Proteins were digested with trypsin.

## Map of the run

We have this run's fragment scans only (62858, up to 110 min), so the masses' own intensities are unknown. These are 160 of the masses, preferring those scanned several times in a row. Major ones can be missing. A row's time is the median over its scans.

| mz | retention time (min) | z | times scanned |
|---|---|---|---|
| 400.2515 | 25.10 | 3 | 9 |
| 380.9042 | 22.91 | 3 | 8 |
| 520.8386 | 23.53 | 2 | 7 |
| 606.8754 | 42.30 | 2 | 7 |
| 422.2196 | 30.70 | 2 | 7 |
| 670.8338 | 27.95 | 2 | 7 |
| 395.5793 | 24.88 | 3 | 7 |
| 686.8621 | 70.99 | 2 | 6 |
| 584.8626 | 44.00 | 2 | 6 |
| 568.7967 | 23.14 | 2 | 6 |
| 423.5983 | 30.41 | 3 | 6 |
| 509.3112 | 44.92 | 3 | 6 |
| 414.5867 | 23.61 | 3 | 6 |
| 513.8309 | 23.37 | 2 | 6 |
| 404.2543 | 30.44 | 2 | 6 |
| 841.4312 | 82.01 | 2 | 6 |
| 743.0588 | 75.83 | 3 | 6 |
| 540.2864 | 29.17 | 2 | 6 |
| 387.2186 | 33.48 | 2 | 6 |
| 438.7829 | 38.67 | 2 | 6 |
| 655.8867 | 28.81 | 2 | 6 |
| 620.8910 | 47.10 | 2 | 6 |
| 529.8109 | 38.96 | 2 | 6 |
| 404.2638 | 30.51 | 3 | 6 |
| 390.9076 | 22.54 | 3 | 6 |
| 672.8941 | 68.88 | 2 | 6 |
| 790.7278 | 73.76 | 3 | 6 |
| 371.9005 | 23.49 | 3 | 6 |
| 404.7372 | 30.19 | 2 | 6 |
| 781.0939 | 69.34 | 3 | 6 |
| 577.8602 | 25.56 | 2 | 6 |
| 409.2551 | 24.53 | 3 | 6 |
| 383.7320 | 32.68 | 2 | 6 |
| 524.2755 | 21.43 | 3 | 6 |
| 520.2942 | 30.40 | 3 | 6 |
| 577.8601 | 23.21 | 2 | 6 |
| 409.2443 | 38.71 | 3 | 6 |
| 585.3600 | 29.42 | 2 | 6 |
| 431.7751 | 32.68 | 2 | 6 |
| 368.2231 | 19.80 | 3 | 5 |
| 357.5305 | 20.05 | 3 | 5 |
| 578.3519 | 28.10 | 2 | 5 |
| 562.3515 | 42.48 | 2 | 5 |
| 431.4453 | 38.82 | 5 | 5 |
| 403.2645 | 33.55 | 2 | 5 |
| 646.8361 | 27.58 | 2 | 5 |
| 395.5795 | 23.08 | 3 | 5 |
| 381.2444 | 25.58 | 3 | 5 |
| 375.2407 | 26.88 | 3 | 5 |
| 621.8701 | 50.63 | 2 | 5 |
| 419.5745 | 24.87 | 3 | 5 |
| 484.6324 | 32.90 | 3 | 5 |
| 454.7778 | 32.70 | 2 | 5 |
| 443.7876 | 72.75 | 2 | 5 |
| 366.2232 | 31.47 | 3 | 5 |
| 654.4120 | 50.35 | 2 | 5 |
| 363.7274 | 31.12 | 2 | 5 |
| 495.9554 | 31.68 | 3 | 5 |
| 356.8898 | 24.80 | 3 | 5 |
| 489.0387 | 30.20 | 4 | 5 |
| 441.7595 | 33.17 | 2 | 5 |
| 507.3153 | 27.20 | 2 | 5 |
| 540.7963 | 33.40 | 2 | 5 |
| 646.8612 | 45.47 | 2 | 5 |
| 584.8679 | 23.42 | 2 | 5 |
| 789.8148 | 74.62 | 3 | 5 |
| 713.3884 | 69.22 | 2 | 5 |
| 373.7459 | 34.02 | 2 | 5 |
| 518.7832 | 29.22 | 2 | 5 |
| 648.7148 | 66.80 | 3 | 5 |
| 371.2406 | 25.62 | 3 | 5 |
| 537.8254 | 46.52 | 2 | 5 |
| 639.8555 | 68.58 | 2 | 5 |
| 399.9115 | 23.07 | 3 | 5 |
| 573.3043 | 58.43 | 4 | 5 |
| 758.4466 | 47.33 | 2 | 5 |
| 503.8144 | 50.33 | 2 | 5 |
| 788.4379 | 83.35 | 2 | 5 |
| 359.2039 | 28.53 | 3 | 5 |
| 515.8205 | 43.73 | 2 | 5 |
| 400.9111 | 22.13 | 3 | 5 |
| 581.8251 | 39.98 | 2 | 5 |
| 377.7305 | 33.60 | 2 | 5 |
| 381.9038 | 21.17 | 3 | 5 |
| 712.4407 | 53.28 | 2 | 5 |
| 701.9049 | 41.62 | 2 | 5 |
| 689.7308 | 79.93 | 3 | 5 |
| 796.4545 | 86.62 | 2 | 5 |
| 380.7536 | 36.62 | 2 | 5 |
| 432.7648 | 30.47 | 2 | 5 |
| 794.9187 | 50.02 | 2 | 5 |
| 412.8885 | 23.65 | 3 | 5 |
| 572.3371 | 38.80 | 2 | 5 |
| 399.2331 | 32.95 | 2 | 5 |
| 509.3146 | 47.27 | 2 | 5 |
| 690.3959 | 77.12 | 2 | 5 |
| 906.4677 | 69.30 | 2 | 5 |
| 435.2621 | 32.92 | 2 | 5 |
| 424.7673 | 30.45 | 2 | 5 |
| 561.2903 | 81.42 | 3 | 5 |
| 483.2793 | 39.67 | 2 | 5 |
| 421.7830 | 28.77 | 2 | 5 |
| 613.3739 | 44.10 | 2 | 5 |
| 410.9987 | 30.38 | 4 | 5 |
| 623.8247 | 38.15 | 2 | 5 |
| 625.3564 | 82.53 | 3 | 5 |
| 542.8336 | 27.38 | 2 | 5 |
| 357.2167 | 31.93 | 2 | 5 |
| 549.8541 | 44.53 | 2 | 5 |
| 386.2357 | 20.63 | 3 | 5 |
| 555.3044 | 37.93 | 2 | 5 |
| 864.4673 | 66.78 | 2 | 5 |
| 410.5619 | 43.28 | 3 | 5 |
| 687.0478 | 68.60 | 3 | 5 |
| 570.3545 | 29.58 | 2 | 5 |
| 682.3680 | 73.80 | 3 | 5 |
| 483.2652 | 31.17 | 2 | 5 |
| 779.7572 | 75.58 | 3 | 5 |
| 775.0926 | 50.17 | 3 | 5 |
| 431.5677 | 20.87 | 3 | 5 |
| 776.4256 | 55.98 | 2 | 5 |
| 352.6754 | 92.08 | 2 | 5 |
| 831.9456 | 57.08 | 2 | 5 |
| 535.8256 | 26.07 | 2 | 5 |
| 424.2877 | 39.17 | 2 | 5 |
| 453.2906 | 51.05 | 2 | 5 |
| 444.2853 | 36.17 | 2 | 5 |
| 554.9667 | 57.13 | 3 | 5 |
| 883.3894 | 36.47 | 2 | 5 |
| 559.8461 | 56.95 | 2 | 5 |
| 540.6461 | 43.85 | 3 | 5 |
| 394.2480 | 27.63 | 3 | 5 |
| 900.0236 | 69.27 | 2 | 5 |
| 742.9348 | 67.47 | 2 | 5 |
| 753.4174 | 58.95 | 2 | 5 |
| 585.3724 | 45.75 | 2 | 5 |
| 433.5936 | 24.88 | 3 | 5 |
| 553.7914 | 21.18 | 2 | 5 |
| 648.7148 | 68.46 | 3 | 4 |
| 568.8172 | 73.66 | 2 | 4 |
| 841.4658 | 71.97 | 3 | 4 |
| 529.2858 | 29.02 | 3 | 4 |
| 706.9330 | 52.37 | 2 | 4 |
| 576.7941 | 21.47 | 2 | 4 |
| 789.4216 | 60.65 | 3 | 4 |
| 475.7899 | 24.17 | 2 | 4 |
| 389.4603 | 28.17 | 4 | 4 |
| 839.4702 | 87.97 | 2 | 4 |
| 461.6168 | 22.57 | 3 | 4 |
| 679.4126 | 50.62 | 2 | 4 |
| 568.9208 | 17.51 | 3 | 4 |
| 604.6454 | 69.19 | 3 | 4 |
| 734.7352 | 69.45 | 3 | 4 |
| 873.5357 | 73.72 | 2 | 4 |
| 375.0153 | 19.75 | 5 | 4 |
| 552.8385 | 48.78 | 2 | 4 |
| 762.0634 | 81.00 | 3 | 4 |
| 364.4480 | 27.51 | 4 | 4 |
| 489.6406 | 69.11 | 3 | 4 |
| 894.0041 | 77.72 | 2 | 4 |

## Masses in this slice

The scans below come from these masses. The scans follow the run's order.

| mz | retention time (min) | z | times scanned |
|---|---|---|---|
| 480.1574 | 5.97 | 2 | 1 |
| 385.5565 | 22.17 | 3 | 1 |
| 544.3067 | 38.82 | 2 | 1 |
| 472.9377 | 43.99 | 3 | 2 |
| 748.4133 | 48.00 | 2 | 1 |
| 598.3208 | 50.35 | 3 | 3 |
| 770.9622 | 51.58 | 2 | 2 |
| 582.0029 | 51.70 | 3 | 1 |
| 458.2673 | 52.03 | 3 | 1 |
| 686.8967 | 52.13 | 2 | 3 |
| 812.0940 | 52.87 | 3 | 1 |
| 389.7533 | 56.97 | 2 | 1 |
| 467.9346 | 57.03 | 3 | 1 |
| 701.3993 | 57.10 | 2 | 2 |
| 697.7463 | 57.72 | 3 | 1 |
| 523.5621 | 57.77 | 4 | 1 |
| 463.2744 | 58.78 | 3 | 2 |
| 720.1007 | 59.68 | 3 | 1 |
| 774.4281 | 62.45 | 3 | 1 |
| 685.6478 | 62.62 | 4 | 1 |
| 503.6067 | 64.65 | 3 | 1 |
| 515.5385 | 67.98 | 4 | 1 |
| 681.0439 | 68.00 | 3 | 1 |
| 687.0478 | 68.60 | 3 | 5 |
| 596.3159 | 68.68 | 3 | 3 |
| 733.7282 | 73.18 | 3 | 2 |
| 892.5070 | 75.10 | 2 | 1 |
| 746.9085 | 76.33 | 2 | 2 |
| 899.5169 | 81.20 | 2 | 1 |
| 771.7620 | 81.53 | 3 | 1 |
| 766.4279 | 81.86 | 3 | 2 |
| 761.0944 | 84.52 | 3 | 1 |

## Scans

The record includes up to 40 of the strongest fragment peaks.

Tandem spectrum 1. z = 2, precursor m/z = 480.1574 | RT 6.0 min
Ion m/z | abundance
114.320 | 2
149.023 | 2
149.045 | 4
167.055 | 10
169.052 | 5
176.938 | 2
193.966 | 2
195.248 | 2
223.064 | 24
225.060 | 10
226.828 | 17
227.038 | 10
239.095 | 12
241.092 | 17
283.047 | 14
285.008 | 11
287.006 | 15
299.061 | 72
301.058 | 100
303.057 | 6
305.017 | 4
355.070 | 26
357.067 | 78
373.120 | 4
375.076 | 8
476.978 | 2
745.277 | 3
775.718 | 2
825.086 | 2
Interpreted peaks: none made
Proposed peptide: no peptide assigned

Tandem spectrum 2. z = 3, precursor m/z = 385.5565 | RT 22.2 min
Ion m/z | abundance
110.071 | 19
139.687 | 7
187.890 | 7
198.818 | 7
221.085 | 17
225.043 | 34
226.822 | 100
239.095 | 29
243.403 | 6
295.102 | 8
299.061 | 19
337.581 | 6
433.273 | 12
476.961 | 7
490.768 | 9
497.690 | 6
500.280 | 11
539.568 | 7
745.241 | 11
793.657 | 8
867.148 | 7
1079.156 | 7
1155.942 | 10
Interpreted peaks: none made
Proposed peptide: unidentified

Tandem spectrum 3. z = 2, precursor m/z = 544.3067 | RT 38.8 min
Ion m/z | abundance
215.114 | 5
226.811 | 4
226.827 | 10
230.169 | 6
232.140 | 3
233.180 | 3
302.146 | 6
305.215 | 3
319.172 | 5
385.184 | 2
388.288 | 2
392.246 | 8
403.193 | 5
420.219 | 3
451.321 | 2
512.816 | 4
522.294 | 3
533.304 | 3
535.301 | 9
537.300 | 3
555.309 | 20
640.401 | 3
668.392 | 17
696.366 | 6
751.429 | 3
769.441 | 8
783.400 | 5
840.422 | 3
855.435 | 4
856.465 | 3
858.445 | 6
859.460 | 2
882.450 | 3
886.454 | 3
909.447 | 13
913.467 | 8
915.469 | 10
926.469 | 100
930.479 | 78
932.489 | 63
Interpreted peaks:
215.114 y2-17
232.140 y2
302.146 y3-17
305.215 whole tag
319.172 y3
392.246 b1
403.193 y4-17
420.219 y4
533.304 y5
535.301 precursor-18^2
537.300 b2-18
555.309 b2
640.401 a3
668.392 b3
696.366 y6
751.429 b4-18
769.441 b4
856.465 b5
Proposed peptide: [+304.2071]-SYITSGR
Certainty: firm, 99%
Other possibilities: none

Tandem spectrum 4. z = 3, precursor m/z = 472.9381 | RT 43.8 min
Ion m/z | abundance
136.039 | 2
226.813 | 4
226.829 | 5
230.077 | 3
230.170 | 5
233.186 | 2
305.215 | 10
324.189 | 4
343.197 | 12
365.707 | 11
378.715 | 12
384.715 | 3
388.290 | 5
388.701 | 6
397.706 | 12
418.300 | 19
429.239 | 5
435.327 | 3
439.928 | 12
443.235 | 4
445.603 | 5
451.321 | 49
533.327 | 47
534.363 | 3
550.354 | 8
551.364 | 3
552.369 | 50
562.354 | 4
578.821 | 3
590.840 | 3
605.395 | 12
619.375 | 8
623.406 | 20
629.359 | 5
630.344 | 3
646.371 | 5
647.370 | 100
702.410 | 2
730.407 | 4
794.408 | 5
Interpreted peaks:
230.077 int. DN
305.215 whole tag
418.300 b1
451.321 y1
533.327 b2
534.363 y2-18
552.369 y2
605.395 y3-18
619.375 a3
623.406 y3
629.359 b3-18
630.344 b3-17
647.370 b3
730.407 b4-64
794.408 b4
Proposed peptide: [+304.2071]-LDNM[+15.9949]ATK[+304.2071]
Certainty: firm, 99%
Other possibilities: none

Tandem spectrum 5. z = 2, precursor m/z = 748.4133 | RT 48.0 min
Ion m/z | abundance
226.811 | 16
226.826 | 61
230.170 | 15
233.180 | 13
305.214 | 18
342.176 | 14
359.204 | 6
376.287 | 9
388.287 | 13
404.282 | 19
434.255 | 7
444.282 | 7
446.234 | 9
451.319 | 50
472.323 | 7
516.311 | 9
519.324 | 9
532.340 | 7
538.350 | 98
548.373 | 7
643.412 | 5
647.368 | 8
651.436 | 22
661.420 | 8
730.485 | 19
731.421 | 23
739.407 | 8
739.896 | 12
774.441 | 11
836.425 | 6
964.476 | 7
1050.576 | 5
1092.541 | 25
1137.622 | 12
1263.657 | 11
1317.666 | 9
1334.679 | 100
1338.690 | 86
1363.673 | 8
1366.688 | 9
Interpreted peaks:
305.214 whole tag
342.176 y3-17
359.204 y3
376.287 a1
404.282 b1
446.234 y4
532.340 b2
739.407 precursor-18^2
739.896 precursor-17^2
774.441 b4
836.425 y7
964.476 y8
1050.576 b6
1092.541 y9
1137.622 b7
Proposed peptide: [+304.2071]-VQQNYLSPSR
Certainty: firm, 99%
Other possibilities: none

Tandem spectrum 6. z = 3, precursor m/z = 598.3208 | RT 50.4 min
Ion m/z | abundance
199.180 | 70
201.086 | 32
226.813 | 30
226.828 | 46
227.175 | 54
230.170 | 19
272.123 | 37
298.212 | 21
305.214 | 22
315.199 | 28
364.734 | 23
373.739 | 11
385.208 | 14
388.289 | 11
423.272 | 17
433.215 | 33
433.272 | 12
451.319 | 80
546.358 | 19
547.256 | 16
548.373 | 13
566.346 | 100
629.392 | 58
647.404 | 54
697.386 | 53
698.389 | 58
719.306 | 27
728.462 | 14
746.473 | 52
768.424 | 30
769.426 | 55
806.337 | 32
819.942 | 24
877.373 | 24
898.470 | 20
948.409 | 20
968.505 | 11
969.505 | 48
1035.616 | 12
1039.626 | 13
Interpreted peaks:
305.214 whole tag
433.215 y4
433.272 b2
546.358 b3
547.256 y5
629.392 b4-18
647.404 b4
719.306 y7
728.462 b5-18
746.473 b5
806.337 y8
877.373 y9
948.409 y10
Proposed peptide: [+304.2071]-AGITVVAASGN[+0.9840]NGSNR
Certainty: fair, 65%
Other possibilities: [+304.2071]-AGITVVAASGNN[+0.9840]GSNR [speculative, 35%]
These differ only in where the modification sits.

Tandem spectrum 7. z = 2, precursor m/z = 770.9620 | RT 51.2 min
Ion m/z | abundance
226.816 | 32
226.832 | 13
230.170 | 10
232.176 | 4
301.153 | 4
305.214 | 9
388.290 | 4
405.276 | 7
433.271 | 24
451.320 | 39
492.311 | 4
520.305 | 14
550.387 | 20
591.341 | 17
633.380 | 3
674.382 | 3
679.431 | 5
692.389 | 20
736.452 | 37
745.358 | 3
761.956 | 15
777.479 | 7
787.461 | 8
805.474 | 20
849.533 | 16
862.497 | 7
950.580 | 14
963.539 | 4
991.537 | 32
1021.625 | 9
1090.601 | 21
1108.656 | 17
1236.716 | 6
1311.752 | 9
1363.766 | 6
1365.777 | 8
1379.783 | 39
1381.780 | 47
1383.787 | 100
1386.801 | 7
Interpreted peaks:
305.214 whole tag
405.276 a1
433.271 b1
451.320 y1
492.311 a2
520.305 b2
550.387 y2
591.341 b3
674.382 b4-18
679.431 y3
692.389 b4
736.452 y4
761.956 precursor-18^2
777.479 a5
787.461 b5-18
805.474 b5
849.533 y5
862.497 b6
950.580 y6
963.539 a7
991.537 b7
1021.625 y7
1090.601 b8
1108.656 y8
Proposed peptide: [+304.2071]-QSATLGEVK[+304.2071]
Certainty: firm, 99%
Other possibilities: none

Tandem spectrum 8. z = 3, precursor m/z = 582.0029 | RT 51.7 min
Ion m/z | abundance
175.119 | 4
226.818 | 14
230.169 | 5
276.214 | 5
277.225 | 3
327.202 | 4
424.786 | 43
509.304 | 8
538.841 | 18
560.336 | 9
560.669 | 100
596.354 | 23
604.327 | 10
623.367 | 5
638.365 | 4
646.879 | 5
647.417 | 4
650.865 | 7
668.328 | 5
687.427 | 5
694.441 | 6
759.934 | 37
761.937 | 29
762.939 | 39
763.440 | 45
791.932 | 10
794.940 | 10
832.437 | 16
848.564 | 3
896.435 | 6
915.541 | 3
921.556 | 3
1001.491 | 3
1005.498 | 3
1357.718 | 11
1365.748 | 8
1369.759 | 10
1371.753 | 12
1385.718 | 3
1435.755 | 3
Interpreted peaks:
175.119 y1
424.786 y5^2
538.841 y7^2
560.669 precursor-64^3
596.354 y8^2
604.327 b3-64
638.365 y9-17^2
646.879 y9^2
647.417 y3-17
668.328 b3
832.437 b5-64
848.564 y5
896.435 b5
Proposed peptide: [+304.2071]-M[+15.9949]TDLDLAGK[+304.2071]R
Certainty: firm, 99%
Other possibilities: none

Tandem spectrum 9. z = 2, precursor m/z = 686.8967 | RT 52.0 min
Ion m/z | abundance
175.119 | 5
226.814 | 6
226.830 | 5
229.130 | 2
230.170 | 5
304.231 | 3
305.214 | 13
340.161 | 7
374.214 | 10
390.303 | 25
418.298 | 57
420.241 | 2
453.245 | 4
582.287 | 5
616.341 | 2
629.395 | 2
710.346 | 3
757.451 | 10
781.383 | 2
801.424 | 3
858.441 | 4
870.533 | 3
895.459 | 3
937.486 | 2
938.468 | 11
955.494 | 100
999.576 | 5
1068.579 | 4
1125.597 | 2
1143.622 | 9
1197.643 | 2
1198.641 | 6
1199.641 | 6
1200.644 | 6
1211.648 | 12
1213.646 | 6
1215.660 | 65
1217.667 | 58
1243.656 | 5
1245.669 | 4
Interpreted peaks:
175.119 y1
229.130 y2-17
305.214 whole tag
340.161 int. PGGQ
374.214 y3
390.303 a1
418.298 b1
453.245 int. PGGQL
582.287 int. PGGQLE
616.341 y5
629.395 b4
757.451 b5
801.424 y7
858.441 y8
870.533 b6
937.486 y9-18
938.468 y9-17
955.494 y9
999.576 b7
Proposed peptide: [+304.2071]-LPGGQLEQAR
Certainty: firm, 99%
Other possibilities: none

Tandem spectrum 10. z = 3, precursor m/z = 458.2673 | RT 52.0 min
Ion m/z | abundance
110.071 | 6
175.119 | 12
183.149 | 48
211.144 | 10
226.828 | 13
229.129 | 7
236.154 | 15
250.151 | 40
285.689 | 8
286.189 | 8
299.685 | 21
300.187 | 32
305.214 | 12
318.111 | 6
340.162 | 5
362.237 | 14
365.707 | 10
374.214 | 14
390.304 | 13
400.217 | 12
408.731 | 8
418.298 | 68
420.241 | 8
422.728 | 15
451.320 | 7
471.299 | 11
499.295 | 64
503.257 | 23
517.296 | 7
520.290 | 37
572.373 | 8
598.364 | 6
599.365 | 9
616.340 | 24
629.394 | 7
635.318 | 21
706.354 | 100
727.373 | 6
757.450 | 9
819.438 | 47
Same neutral mass as scan 9, at another charge and at about the same time. The peaks in common include that scan's b1, b4, b5, y1, y3 and y5.
Interpreted peaks:
175.119 y1
229.129 y2-17
305.214 whole tag
340.162 int. PGGQ
374.214 y3
390.304 a1
418.298 b1
503.257 y4
572.373 b3
616.340 y5
629.394 b4
727.373 y6-17
757.450 b5
Proposed peptide: [+304.2071]-LPGGQLEQAR
Certainty: firm, 99%
Other possibilities: none

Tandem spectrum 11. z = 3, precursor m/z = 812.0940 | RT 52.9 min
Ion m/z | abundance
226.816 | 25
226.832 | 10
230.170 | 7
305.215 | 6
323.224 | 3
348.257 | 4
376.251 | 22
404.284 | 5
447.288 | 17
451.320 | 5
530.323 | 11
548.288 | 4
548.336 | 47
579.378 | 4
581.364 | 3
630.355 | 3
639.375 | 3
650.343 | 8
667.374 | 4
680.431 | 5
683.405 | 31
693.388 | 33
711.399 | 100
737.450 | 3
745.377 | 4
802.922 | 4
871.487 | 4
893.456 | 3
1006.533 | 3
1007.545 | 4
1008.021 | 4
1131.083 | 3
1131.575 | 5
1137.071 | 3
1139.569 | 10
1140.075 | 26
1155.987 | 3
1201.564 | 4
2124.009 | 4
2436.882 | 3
Interpreted peaks:
305.215 whole tag
451.320 y1
579.378 y2
650.343 b9^2
871.487 y4
1008.021 y14^2
Proposed peptide: [+304.2071]-DVFRPGHADYTYEQK[+304.2071]
Certainty: good, 90%
Other possibilities: none

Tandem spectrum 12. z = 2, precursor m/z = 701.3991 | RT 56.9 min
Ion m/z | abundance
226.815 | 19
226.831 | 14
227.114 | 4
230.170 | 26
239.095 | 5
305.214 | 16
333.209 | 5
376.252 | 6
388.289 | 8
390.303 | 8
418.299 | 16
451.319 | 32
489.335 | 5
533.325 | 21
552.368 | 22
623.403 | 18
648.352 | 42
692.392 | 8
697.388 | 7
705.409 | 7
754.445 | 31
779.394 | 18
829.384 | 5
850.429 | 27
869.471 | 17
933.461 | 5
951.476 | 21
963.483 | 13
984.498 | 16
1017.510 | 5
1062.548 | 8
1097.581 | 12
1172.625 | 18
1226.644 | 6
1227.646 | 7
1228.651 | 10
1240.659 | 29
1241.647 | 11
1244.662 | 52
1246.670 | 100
Compared with scan 4, this peptide measures about 15.01 Da lighter. The peaks in common include scan 4's b1, b2, y1, y2 and y3. Moved by the same mass: that scan's b4 to 779.394.
Interpreted peaks:
305.214 whole tag
390.303 a1
418.299 b1
451.319 y1
533.325 b2
552.368 y2
623.403 y3
648.352 b3
692.392 precursor-18^2
754.445 y4
779.394 b4
850.429 b5
869.471 y5
933.461 b6-18
951.476 b6
984.498 y6
Proposed peptide: [+304.2071]-LDN[+0.9840]MATK[+304.2071]
Certainty: firm, 99%
Other possibilities: none

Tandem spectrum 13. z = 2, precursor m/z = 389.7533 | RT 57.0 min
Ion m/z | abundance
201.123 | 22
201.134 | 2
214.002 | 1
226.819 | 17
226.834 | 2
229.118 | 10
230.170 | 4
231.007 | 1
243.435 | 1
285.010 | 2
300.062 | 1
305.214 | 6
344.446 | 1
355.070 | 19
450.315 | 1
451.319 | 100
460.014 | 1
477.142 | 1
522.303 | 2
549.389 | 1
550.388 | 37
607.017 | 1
Interpreted peaks: none made
Proposed peptide: no confident match

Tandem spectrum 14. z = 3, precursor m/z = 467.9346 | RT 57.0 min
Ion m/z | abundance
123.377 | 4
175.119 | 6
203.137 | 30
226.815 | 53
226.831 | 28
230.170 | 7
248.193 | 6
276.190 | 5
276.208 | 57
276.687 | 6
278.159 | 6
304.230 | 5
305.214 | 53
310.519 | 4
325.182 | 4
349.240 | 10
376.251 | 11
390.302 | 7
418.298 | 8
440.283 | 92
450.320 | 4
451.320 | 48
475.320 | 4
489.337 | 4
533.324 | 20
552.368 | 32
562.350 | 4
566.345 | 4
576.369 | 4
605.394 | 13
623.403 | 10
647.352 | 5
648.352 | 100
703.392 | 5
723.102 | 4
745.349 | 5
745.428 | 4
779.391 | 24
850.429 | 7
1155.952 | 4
The same neutral mass as scan 12, at another charge and at about the same time. Recurring here: scan 12's b1, b2, b3, b4, b5, y1, y2 and y3.
Interpreted peaks:
276.687 y2^2
305.214 whole tag
390.302 a1
418.298 b1
451.320 y1
533.324 b2
552.368 y2
605.394 y3-18
623.403 y3
648.352 b3
779.391 b4
850.429 b5
Proposed peptide: [+304.2071]-LDN[+0.9840]MATK[+304.2071]
Certainty: firm, 99%
Other possibilities: none

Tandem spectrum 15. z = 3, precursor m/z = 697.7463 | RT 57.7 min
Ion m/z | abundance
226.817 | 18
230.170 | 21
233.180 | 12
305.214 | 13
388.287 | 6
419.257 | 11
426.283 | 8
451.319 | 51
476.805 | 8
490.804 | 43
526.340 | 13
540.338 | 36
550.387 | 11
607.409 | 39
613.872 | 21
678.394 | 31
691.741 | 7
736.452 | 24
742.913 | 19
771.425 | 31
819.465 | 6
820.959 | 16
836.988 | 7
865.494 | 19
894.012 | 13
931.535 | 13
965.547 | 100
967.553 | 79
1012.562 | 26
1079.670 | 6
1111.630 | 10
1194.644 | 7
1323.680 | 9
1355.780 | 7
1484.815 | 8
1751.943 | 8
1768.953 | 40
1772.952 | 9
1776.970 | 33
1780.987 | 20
Interpreted peaks:
305.214 whole tag
419.257 b1
426.283 b2^2
451.319 y1
490.804 b3^2
540.338 b4^2
550.387 y2
607.409 y3
613.872 b5^2
678.394 b6^2
691.741 precursor-18^3
736.452 y4
742.913 b7^2
771.425 b8^2
820.959 b9^2
836.988 y9^2
865.494 y5
1012.562 y6
1079.670 b4
1111.630 y7
1355.780 b6
1484.815 b7
Proposed peptide: [+304.2071]-NK[+304.2071]EVFEEGVK[+304.2071]
Certainty: firm, 99%
Other possibilities: none

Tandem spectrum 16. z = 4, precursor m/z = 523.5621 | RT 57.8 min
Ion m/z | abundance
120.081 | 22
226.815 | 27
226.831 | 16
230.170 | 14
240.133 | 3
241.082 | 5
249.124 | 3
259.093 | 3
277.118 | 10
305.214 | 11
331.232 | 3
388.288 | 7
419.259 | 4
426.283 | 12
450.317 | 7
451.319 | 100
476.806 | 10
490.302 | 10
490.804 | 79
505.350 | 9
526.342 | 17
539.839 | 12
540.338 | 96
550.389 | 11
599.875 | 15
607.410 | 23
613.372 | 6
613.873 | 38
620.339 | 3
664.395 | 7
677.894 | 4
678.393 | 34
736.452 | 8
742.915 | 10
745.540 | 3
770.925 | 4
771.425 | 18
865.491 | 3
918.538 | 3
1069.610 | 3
The same neutral mass as scan 15, at another charge and at about the same time. Recurring here: that scan's b6^2, b7^2, b8^2, y1, y2, y3, y4 and y5.
Interpreted peaks:
120.081 immonium F
241.082 int. EE-18
249.124 int. FE-28
259.093 int. EE
277.118 int. FE
305.214 whole tag
419.259 b1
426.283 b2^2
451.319 y1
490.804 b3^2
540.338 b4^2
550.389 y2
607.410 y3
613.873 b5^2
678.393 b6^2
736.452 y4
742.915 b7^2
771.425 b8^2
865.491 y5
Proposed peptide: [+304.2071]-NK[+304.2071]EVFEEGVK[+304.2071]
Certainty: firm, 99%
Other possibilities: none

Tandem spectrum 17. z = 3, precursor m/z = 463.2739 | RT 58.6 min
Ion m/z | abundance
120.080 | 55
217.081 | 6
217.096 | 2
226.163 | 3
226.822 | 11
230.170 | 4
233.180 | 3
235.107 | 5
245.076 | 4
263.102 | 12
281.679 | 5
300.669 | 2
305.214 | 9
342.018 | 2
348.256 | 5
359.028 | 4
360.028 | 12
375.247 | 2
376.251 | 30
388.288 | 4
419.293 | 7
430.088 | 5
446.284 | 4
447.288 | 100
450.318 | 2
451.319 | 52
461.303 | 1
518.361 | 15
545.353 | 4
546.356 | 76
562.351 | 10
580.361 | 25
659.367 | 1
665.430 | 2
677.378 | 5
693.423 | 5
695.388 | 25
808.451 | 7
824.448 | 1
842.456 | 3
Interpreted peaks:
120.080 immonium F
217.081 int. DE-28
226.163 y1^2
235.107 int. FD-28
245.076 int. DE
263.102 int. FD
281.679 y2-18^2
305.214 whole tag
348.256 a1
376.251 b1
419.293 a2
447.288 b2
451.319 y1
518.361 a3
546.356 b3
562.351 y2-18
580.361 y2
665.430 a4
677.378 y3-18
693.423 b4
695.388 y3
808.451 b5
824.448 y4-18
842.456 y4
Proposed peptide: [+304.2071]-AAVFDEK[+304.2071]
Certainty: firm, 99%
Other possibilities: none

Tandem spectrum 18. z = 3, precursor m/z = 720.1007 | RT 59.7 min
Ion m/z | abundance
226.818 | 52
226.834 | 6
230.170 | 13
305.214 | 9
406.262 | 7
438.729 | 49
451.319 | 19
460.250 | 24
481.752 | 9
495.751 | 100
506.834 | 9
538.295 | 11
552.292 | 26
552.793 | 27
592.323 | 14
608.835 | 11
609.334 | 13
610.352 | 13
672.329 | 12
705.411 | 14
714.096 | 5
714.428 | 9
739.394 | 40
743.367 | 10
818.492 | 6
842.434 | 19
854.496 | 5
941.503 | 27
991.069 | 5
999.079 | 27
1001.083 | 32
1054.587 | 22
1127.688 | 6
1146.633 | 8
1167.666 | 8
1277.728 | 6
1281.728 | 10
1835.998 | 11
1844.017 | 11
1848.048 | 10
Interpreted peaks:
305.214 whole tag
406.262 b1
451.319 y1
506.834 y3^2
592.323 b3
705.411 b4
714.096 precursor-18^3
714.428 precursor-17^3
818.492 b5
854.496 b10^2
1127.688 y4
1146.633 b8
Proposed peptide: [+304.2071]-TGEIINVDEK[+304.2071]K[+304.2071]
Certainty: good, 90%
Other possibilities: none
Further peaks fit a co-eluting peptide: [+304.2071]-YAAEHNIIVVAPDTSPR (3+, m/z 719.73): y4 460.250, b3 610.352, y6 672.329, b4 739.394, y7 743.367, y8 842.434, y9 941.503, y10 1054.587, y11 1167.666

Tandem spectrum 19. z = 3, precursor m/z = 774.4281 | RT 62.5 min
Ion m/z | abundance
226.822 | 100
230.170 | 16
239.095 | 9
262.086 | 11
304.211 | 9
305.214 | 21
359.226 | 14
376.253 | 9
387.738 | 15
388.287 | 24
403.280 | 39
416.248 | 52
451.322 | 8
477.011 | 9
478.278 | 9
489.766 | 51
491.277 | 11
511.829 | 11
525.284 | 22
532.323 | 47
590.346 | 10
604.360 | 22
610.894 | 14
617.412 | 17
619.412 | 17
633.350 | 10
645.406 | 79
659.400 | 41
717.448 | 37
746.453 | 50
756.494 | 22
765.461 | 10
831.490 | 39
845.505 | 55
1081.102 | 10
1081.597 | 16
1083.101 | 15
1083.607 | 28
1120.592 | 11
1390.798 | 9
Interpreted peaks:
262.086 int. GGM[+15.9949]
305.214 whole tag
478.278 y6-18^2
491.277 b2
604.360 b3
619.412 y3
659.400 int. PEK[+304.2071]
717.448 b4
831.490 b6
845.505 y5
1120.592 b9
Proposed peptide: [+304.2071]-GEILGGM[+15.9949]AAVEQPEK[+304.2071]PA
Certainty: good, 90%
Other possibilities: none

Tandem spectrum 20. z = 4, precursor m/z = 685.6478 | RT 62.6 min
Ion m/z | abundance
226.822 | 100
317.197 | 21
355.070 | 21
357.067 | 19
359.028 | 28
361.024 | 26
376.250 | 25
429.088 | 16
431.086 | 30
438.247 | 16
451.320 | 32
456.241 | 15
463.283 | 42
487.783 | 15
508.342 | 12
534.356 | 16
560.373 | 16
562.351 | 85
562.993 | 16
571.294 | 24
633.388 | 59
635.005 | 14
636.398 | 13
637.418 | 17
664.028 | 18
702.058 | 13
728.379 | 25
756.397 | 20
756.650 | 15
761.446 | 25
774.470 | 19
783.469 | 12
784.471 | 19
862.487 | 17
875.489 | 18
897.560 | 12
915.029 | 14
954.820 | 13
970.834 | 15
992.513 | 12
Interpreted peaks: none made
Proposed peptide: none found

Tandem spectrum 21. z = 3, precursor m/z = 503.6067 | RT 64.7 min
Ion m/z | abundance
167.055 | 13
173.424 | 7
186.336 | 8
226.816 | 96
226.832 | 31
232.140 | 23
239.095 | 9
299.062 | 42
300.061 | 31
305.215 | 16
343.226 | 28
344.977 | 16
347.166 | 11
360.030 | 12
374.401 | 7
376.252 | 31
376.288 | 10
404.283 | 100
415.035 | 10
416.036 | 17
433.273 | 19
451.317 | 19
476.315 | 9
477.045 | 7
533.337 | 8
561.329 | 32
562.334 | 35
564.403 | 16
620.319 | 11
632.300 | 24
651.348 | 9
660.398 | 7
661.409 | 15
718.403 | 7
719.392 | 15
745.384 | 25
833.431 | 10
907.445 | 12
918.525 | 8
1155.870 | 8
Interpreted peaks:
232.140 y2
305.215 whole tag
376.252 b1
632.300 y6
651.348 b3
745.384 y7
Proposed peptide: [+304.2071]-AM[+15.9949]QLIAEAEGR
Certainty: good, 90%
Other possibilities: none

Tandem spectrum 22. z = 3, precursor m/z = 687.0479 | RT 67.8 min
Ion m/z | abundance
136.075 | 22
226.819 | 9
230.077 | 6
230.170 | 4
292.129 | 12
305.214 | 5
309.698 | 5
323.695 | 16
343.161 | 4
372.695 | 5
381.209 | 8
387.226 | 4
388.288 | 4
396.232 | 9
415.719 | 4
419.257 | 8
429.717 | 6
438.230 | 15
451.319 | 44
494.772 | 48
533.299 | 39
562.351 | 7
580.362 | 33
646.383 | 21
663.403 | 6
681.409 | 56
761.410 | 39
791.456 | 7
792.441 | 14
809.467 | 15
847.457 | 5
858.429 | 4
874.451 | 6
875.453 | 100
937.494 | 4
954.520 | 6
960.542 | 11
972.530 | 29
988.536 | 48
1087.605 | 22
Interpreted peaks:
136.075 immonium Y
230.077 int. DN
292.129 int. YQ
305.214 whole tag
343.161 int. NLD
396.232 y4-18^2
419.257 b1
451.319 y1
533.299 b2
562.351 y2-18
580.362 y2
646.383 b3
663.403 y3-18
681.409 y3
761.410 b4
791.456 y4-18
792.441 y4-17
809.467 y4
847.457 a5
858.429 b5-17
875.453 b5
954.520 y5-18
960.542 a6
972.530 y5
988.536 b6
1087.605 b7
Proposed peptide: [+304.2071]-NNLDNLVYQTEK[+304.2071]
Certainty: firm, 99%
Other possibilities: none

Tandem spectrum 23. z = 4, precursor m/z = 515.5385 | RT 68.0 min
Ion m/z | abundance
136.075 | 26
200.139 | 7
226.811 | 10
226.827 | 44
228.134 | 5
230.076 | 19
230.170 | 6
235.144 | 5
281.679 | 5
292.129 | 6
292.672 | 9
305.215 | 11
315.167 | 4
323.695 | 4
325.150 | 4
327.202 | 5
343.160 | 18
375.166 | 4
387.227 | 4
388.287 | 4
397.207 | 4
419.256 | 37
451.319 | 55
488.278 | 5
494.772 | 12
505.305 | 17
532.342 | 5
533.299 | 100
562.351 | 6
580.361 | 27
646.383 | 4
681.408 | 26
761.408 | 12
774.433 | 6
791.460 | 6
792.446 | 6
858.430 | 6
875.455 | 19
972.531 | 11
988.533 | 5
The same neutral mass as scan 22, at another charge and at about the same time. Shared peaks include scan 22's b3, b4, b5, b6, y1, y2, y3 and y5.
Interpreted peaks:
136.075 immonium Y
200.139 int. NL-28
228.134 int. NL
230.076 int. DN
281.679 y2-18^2
292.129 int. YQ
305.215 whole tag
327.202 int. NLV
343.160 int. NLD
419.256 b1
451.319 y1
505.305 a2
533.299 b2
562.351 y2-18
580.361 y2
646.383 b3
681.408 y3
761.408 b4
791.460 y4-18
792.446 y4-17
858.430 b5-17
875.455 b5
972.531 y5
988.533 b6
Proposed peptide: [+304.2071]-NNLDNLVYQTEK[+304.2071]
Certainty: firm, 99%
Other possibilities: none

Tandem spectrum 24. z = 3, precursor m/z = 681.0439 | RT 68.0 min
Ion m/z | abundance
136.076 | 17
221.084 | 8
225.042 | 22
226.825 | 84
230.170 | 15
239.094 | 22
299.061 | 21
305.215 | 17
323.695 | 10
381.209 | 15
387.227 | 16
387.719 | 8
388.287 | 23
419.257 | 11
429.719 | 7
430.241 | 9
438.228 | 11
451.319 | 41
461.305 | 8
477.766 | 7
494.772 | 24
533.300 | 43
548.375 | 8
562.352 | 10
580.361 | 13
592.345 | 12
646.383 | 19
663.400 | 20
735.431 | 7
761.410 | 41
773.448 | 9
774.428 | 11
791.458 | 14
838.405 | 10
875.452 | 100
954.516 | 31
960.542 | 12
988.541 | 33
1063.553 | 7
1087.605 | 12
Compared with scan 22, the neutral mass is about 18.01 Da lighter. The peaks in common include that scan's b2, b3, b4, b5, b6, b7, y1 and y2. Moved by the same mass: that scan's y3 to 663.400, y4 to 791.458, y5 to 954.516.
Interpreted peaks:
136.076 immonium Y
305.215 whole tag
387.227 y4-18^2
387.719 y4-17^2
419.257 b1
451.319 y1
477.766 y5^2
533.300 b2
562.352 y2-18
580.361 y2
646.383 b3
663.400 y3
761.410 b4
773.448 y4-18
774.428 y4-17
791.458 y4
875.452 b5
954.516 y5
960.542 a6
988.541 b6
1087.605 b7
Proposed peptide: [+304.2071]-NNLDNLVYQT[-18.0106]EK[+304.2071]
Certainty: good, 85%
Other possibilities: anything else [speculative, 15%]

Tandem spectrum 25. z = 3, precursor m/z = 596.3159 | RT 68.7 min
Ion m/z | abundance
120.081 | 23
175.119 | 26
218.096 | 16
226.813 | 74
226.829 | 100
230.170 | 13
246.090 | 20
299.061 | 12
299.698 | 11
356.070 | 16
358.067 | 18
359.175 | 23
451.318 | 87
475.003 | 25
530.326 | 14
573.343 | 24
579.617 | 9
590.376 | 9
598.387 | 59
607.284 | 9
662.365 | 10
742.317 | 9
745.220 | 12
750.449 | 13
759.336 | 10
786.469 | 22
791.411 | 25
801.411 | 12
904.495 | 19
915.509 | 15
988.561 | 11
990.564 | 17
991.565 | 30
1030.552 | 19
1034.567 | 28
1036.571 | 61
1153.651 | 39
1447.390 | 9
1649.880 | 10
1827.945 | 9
Interpreted peaks:
120.081 immonium F
218.096 a2
246.090 b2
299.698 y2^2
359.175 b3
451.318 y1
598.387 y2
742.317 b7-17
759.336 b7
786.469 y4
915.509 y5
Proposed peptide: NMLTGQNLESTFK[+304.2071]
Certainty: firm, 99%
Other possibilities: none

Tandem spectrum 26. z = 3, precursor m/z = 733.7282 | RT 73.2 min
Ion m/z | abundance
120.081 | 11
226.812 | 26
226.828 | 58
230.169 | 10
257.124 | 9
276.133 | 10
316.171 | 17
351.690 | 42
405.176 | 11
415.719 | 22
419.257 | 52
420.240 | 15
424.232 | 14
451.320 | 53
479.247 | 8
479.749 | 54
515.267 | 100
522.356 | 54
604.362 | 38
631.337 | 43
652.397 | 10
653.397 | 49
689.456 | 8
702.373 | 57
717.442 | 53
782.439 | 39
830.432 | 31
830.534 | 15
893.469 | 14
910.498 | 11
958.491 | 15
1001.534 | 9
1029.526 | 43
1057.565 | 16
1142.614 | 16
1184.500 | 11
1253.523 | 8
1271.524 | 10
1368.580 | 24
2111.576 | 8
Interpreted peaks:
120.081 immonium F
257.124 int. QQ
276.133 int. FQ
405.176 int. FQE
419.257 b1
451.320 y1
522.356 y2
631.337 b3
653.397 y3
702.373 b4
782.439 y4
830.432 b5
893.469 y5-17
910.498 y5
958.491 b6
1001.534 a7
1029.526 b7
1057.565 y6
1142.614 b8
Proposed peptide: [+304.2071]-NPDAQQAIFQEMAK[+304.2071]
Certainty: firm, 99%
Other possibilities: none

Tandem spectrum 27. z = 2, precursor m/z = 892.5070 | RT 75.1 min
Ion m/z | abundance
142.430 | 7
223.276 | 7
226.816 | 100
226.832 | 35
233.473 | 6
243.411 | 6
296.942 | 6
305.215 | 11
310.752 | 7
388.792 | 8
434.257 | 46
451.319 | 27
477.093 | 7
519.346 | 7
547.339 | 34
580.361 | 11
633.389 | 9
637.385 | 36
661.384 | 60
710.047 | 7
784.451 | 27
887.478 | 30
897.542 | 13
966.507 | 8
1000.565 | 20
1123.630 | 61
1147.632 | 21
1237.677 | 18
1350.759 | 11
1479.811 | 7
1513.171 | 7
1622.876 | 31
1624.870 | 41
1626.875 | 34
Interpreted peaks:
305.215 whole tag
434.257 b1
451.319 y1
519.346 a2
547.339 b2
580.361 y2
633.389 a3
637.385 y3
661.384 b3
784.451 y4
887.478 b5
897.542 y5
1000.565 b6
1123.630 y7
1147.632 b7
1237.677 y8
1350.759 y9
Proposed peptide: [+304.2071]-ELNPELFGEK[+304.2071]
Certainty: firm, 99%
Other possibilities: none

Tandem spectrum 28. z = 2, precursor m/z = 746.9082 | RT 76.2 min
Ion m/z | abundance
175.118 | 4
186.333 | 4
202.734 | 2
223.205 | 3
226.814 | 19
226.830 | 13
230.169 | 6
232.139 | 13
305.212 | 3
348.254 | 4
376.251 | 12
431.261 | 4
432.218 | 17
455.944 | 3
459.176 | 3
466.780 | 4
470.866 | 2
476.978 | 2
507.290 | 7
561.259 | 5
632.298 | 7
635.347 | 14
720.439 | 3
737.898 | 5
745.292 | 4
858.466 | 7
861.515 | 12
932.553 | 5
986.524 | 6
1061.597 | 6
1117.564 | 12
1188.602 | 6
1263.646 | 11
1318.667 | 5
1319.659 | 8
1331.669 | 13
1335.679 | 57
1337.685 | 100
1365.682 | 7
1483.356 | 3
Against scan 21, this peptide measures about 16.00 Da lighter. The peaks in common include that scan's b1, y2 and y6. Moved by the same mass: that scan's b3 to 635.347.
Interpreted peaks:
175.118 y1
232.139 y2
305.212 whole tag
348.254 a1
376.251 b1
432.218 y4
507.290 b2
561.259 y5
632.298 y6
635.347 b3
737.898 precursor-18^2
858.466 y8
861.515 b5
932.553 b6
986.524 y9
1061.597 b7
1117.564 y10
Proposed peptide: [+304.2071]-AMQLIAEAEGR
Certainty: firm, 99%
Other possibilities: none

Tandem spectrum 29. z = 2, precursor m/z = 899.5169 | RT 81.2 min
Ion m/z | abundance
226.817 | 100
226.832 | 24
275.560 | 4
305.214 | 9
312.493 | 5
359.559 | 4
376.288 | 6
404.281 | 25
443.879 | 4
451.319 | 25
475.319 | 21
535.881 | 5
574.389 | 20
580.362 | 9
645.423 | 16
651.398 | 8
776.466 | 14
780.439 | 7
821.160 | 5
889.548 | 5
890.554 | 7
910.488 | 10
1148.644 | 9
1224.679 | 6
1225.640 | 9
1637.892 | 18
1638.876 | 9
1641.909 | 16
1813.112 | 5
Interpreted peaks:
305.214 whole tag
376.288 a1
404.281 b1
451.319 y1
475.319 b2
574.389 b3
580.362 y2
645.423 b4
651.398 y3
776.466 b5
780.439 y4
889.548 b6
Proposed peptide: [+304.2071]-VAVAMIEEAEK[+304.2071]
Certainty: firm, 99%
Other possibilities: none

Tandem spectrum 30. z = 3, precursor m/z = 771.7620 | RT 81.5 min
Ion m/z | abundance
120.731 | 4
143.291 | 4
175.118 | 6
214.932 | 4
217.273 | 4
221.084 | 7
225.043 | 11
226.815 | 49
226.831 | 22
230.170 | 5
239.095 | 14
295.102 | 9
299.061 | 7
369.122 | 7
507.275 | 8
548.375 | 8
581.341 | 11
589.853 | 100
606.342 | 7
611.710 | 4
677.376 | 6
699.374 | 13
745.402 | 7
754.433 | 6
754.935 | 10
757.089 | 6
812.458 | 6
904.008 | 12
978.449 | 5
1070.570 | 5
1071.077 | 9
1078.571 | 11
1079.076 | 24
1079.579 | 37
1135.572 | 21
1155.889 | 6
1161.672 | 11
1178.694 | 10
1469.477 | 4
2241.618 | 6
Interpreted peaks:
175.118 y1
507.275 b2
581.341 y10-17^2
589.853 y10^2
606.342 b3
677.376 b4
699.374 y6
754.433 y13^2
754.935 y13^2 M+1
812.458 y7
904.008 y16^2
1135.572 b8
1161.672 y10-17
1178.694 y10
Proposed peptide: [+304.2071]-SDVAETLDPLRLPLQGER
Certainty: good, 90%
Other possibilities: none

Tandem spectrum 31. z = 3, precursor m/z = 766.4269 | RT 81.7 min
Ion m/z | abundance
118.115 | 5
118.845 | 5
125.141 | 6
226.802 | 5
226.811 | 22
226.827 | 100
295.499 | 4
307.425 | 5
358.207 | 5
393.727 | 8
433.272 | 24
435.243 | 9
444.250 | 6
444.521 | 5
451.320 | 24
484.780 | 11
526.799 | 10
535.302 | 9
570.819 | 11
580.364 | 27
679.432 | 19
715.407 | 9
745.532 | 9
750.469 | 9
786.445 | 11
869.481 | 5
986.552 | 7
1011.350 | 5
Interpreted peaks:
433.272 b1
451.320 y1
580.364 y2
679.432 y3
715.407 b4
750.469 y4
786.445 b5
869.481 b6-18
986.552 b7
Proposed peptide: [+304.2071]-QPANATVTAIEM[+15.9949]AVEK[+304.2071]
Certainty: firm, 99%
Other possibilities: none

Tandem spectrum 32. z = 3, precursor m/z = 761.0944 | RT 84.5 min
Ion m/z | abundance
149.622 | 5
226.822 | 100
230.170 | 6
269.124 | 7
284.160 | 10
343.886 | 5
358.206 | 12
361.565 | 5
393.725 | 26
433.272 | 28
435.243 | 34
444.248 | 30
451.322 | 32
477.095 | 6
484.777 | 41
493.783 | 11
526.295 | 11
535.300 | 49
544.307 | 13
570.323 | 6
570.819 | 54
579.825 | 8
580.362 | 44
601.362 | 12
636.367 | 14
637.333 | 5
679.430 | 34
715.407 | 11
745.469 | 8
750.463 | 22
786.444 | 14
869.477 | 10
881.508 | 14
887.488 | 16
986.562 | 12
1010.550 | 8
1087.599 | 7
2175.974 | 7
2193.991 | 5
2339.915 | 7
Compared with scan 31, this peptide measures about 16.00 Da lighter. Recurring here: that scan's b1, b4, b5, b7, y1, y2, y3 and y4.
Interpreted peaks:
433.272 b1
451.322 y1
580.362 y2
601.362 b3
679.430 y3
715.407 b4
750.463 y4
786.444 b5
869.477 b6-18
881.508 y5
887.488 b6
986.562 b7
1010.550 y6
1087.599 b8
Proposed peptide: [+304.2071]-QPANATVTAIEMAVEK[+304.2071]
Certainty: firm, 99%
Other possibilities: none

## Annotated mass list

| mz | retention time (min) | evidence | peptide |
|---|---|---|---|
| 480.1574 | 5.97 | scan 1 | no label |
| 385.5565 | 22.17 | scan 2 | no label |
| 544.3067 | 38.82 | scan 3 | [+304.2071]-SYITSGR |
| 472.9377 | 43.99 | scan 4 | [+304.2071]-LDNM[+15.9949]ATK[+304.2071] |
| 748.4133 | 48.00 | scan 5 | [+304.2071]-VQQNYLSPSR |
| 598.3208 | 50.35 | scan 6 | [+304.2071]-AGITVVAASGN[+0.9840]NGSNR (site uncertain) |
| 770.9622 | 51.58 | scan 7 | [+304.2071]-QSATLGEVK[+304.2071] |
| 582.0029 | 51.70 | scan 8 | [+304.2071]-M[+15.9949]TDLDLAGK[+304.2071]R |
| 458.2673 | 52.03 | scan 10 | [+304.2071]-LPGGQLEQAR |
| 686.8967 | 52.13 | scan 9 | [+304.2071]-LPGGQLEQAR |
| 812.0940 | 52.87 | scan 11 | [+304.2071]-DVFRPGHADYTYEQK[+304.2071] |
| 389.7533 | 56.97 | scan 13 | no label |
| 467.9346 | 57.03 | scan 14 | [+304.2071]-LDN[+0.9840]MATK[+304.2071] |
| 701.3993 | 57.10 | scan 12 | [+304.2071]-LDN[+0.9840]MATK[+304.2071] |
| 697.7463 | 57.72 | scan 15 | [+304.2071]-NK[+304.2071]EVFEEGVK[+304.2071] |
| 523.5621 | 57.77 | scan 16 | [+304.2071]-NK[+304.2071]EVFEEGVK[+304.2071] |
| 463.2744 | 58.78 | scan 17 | [+304.2071]-AAVFDEK[+304.2071] |
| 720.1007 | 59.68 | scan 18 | [+304.2071]-TGEIINVDEK[+304.2071]K[+304.2071] |
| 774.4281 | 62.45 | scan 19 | [+304.2071]-GEILGGM[+15.9949]AAVEQPEK[+304.2071]PA |
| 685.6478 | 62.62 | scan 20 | no label |
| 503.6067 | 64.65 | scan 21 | [+304.2071]-AM[+15.9949]QLIAEAEGR |
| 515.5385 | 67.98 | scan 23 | [+304.2071]-NNLDNLVYQTEK[+304.2071] |
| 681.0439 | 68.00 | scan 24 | [+304.2071]-NNLDNLVYQT[-18.0106]EK[+304.2071] |
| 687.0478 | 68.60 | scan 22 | [+304.2071]-NNLDNLVYQTEK[+304.2071] |
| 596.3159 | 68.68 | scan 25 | NMLTGQNLESTFK[+304.2071] |
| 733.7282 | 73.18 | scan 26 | [+304.2071]-NPDAQQAIFQEMAK[+304.2071] |
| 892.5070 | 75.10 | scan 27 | [+304.2071]-ELNPELFGEK[+304.2071] |
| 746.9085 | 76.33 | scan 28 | [+304.2071]-AMQLIAEAEGR |
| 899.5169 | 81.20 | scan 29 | [+304.2071]-VAVAMIEEAEK[+304.2071] |
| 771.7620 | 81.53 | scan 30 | [+304.2071]-SDVAETLDPLRLPLQGER |
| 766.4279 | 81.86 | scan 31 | [+304.2071]-QPANATVTAIEM[+15.9949]AVEK[+304.2071] |
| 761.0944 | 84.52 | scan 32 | [+304.2071]-QPANATVTAIEMAVEK[+304.2071] |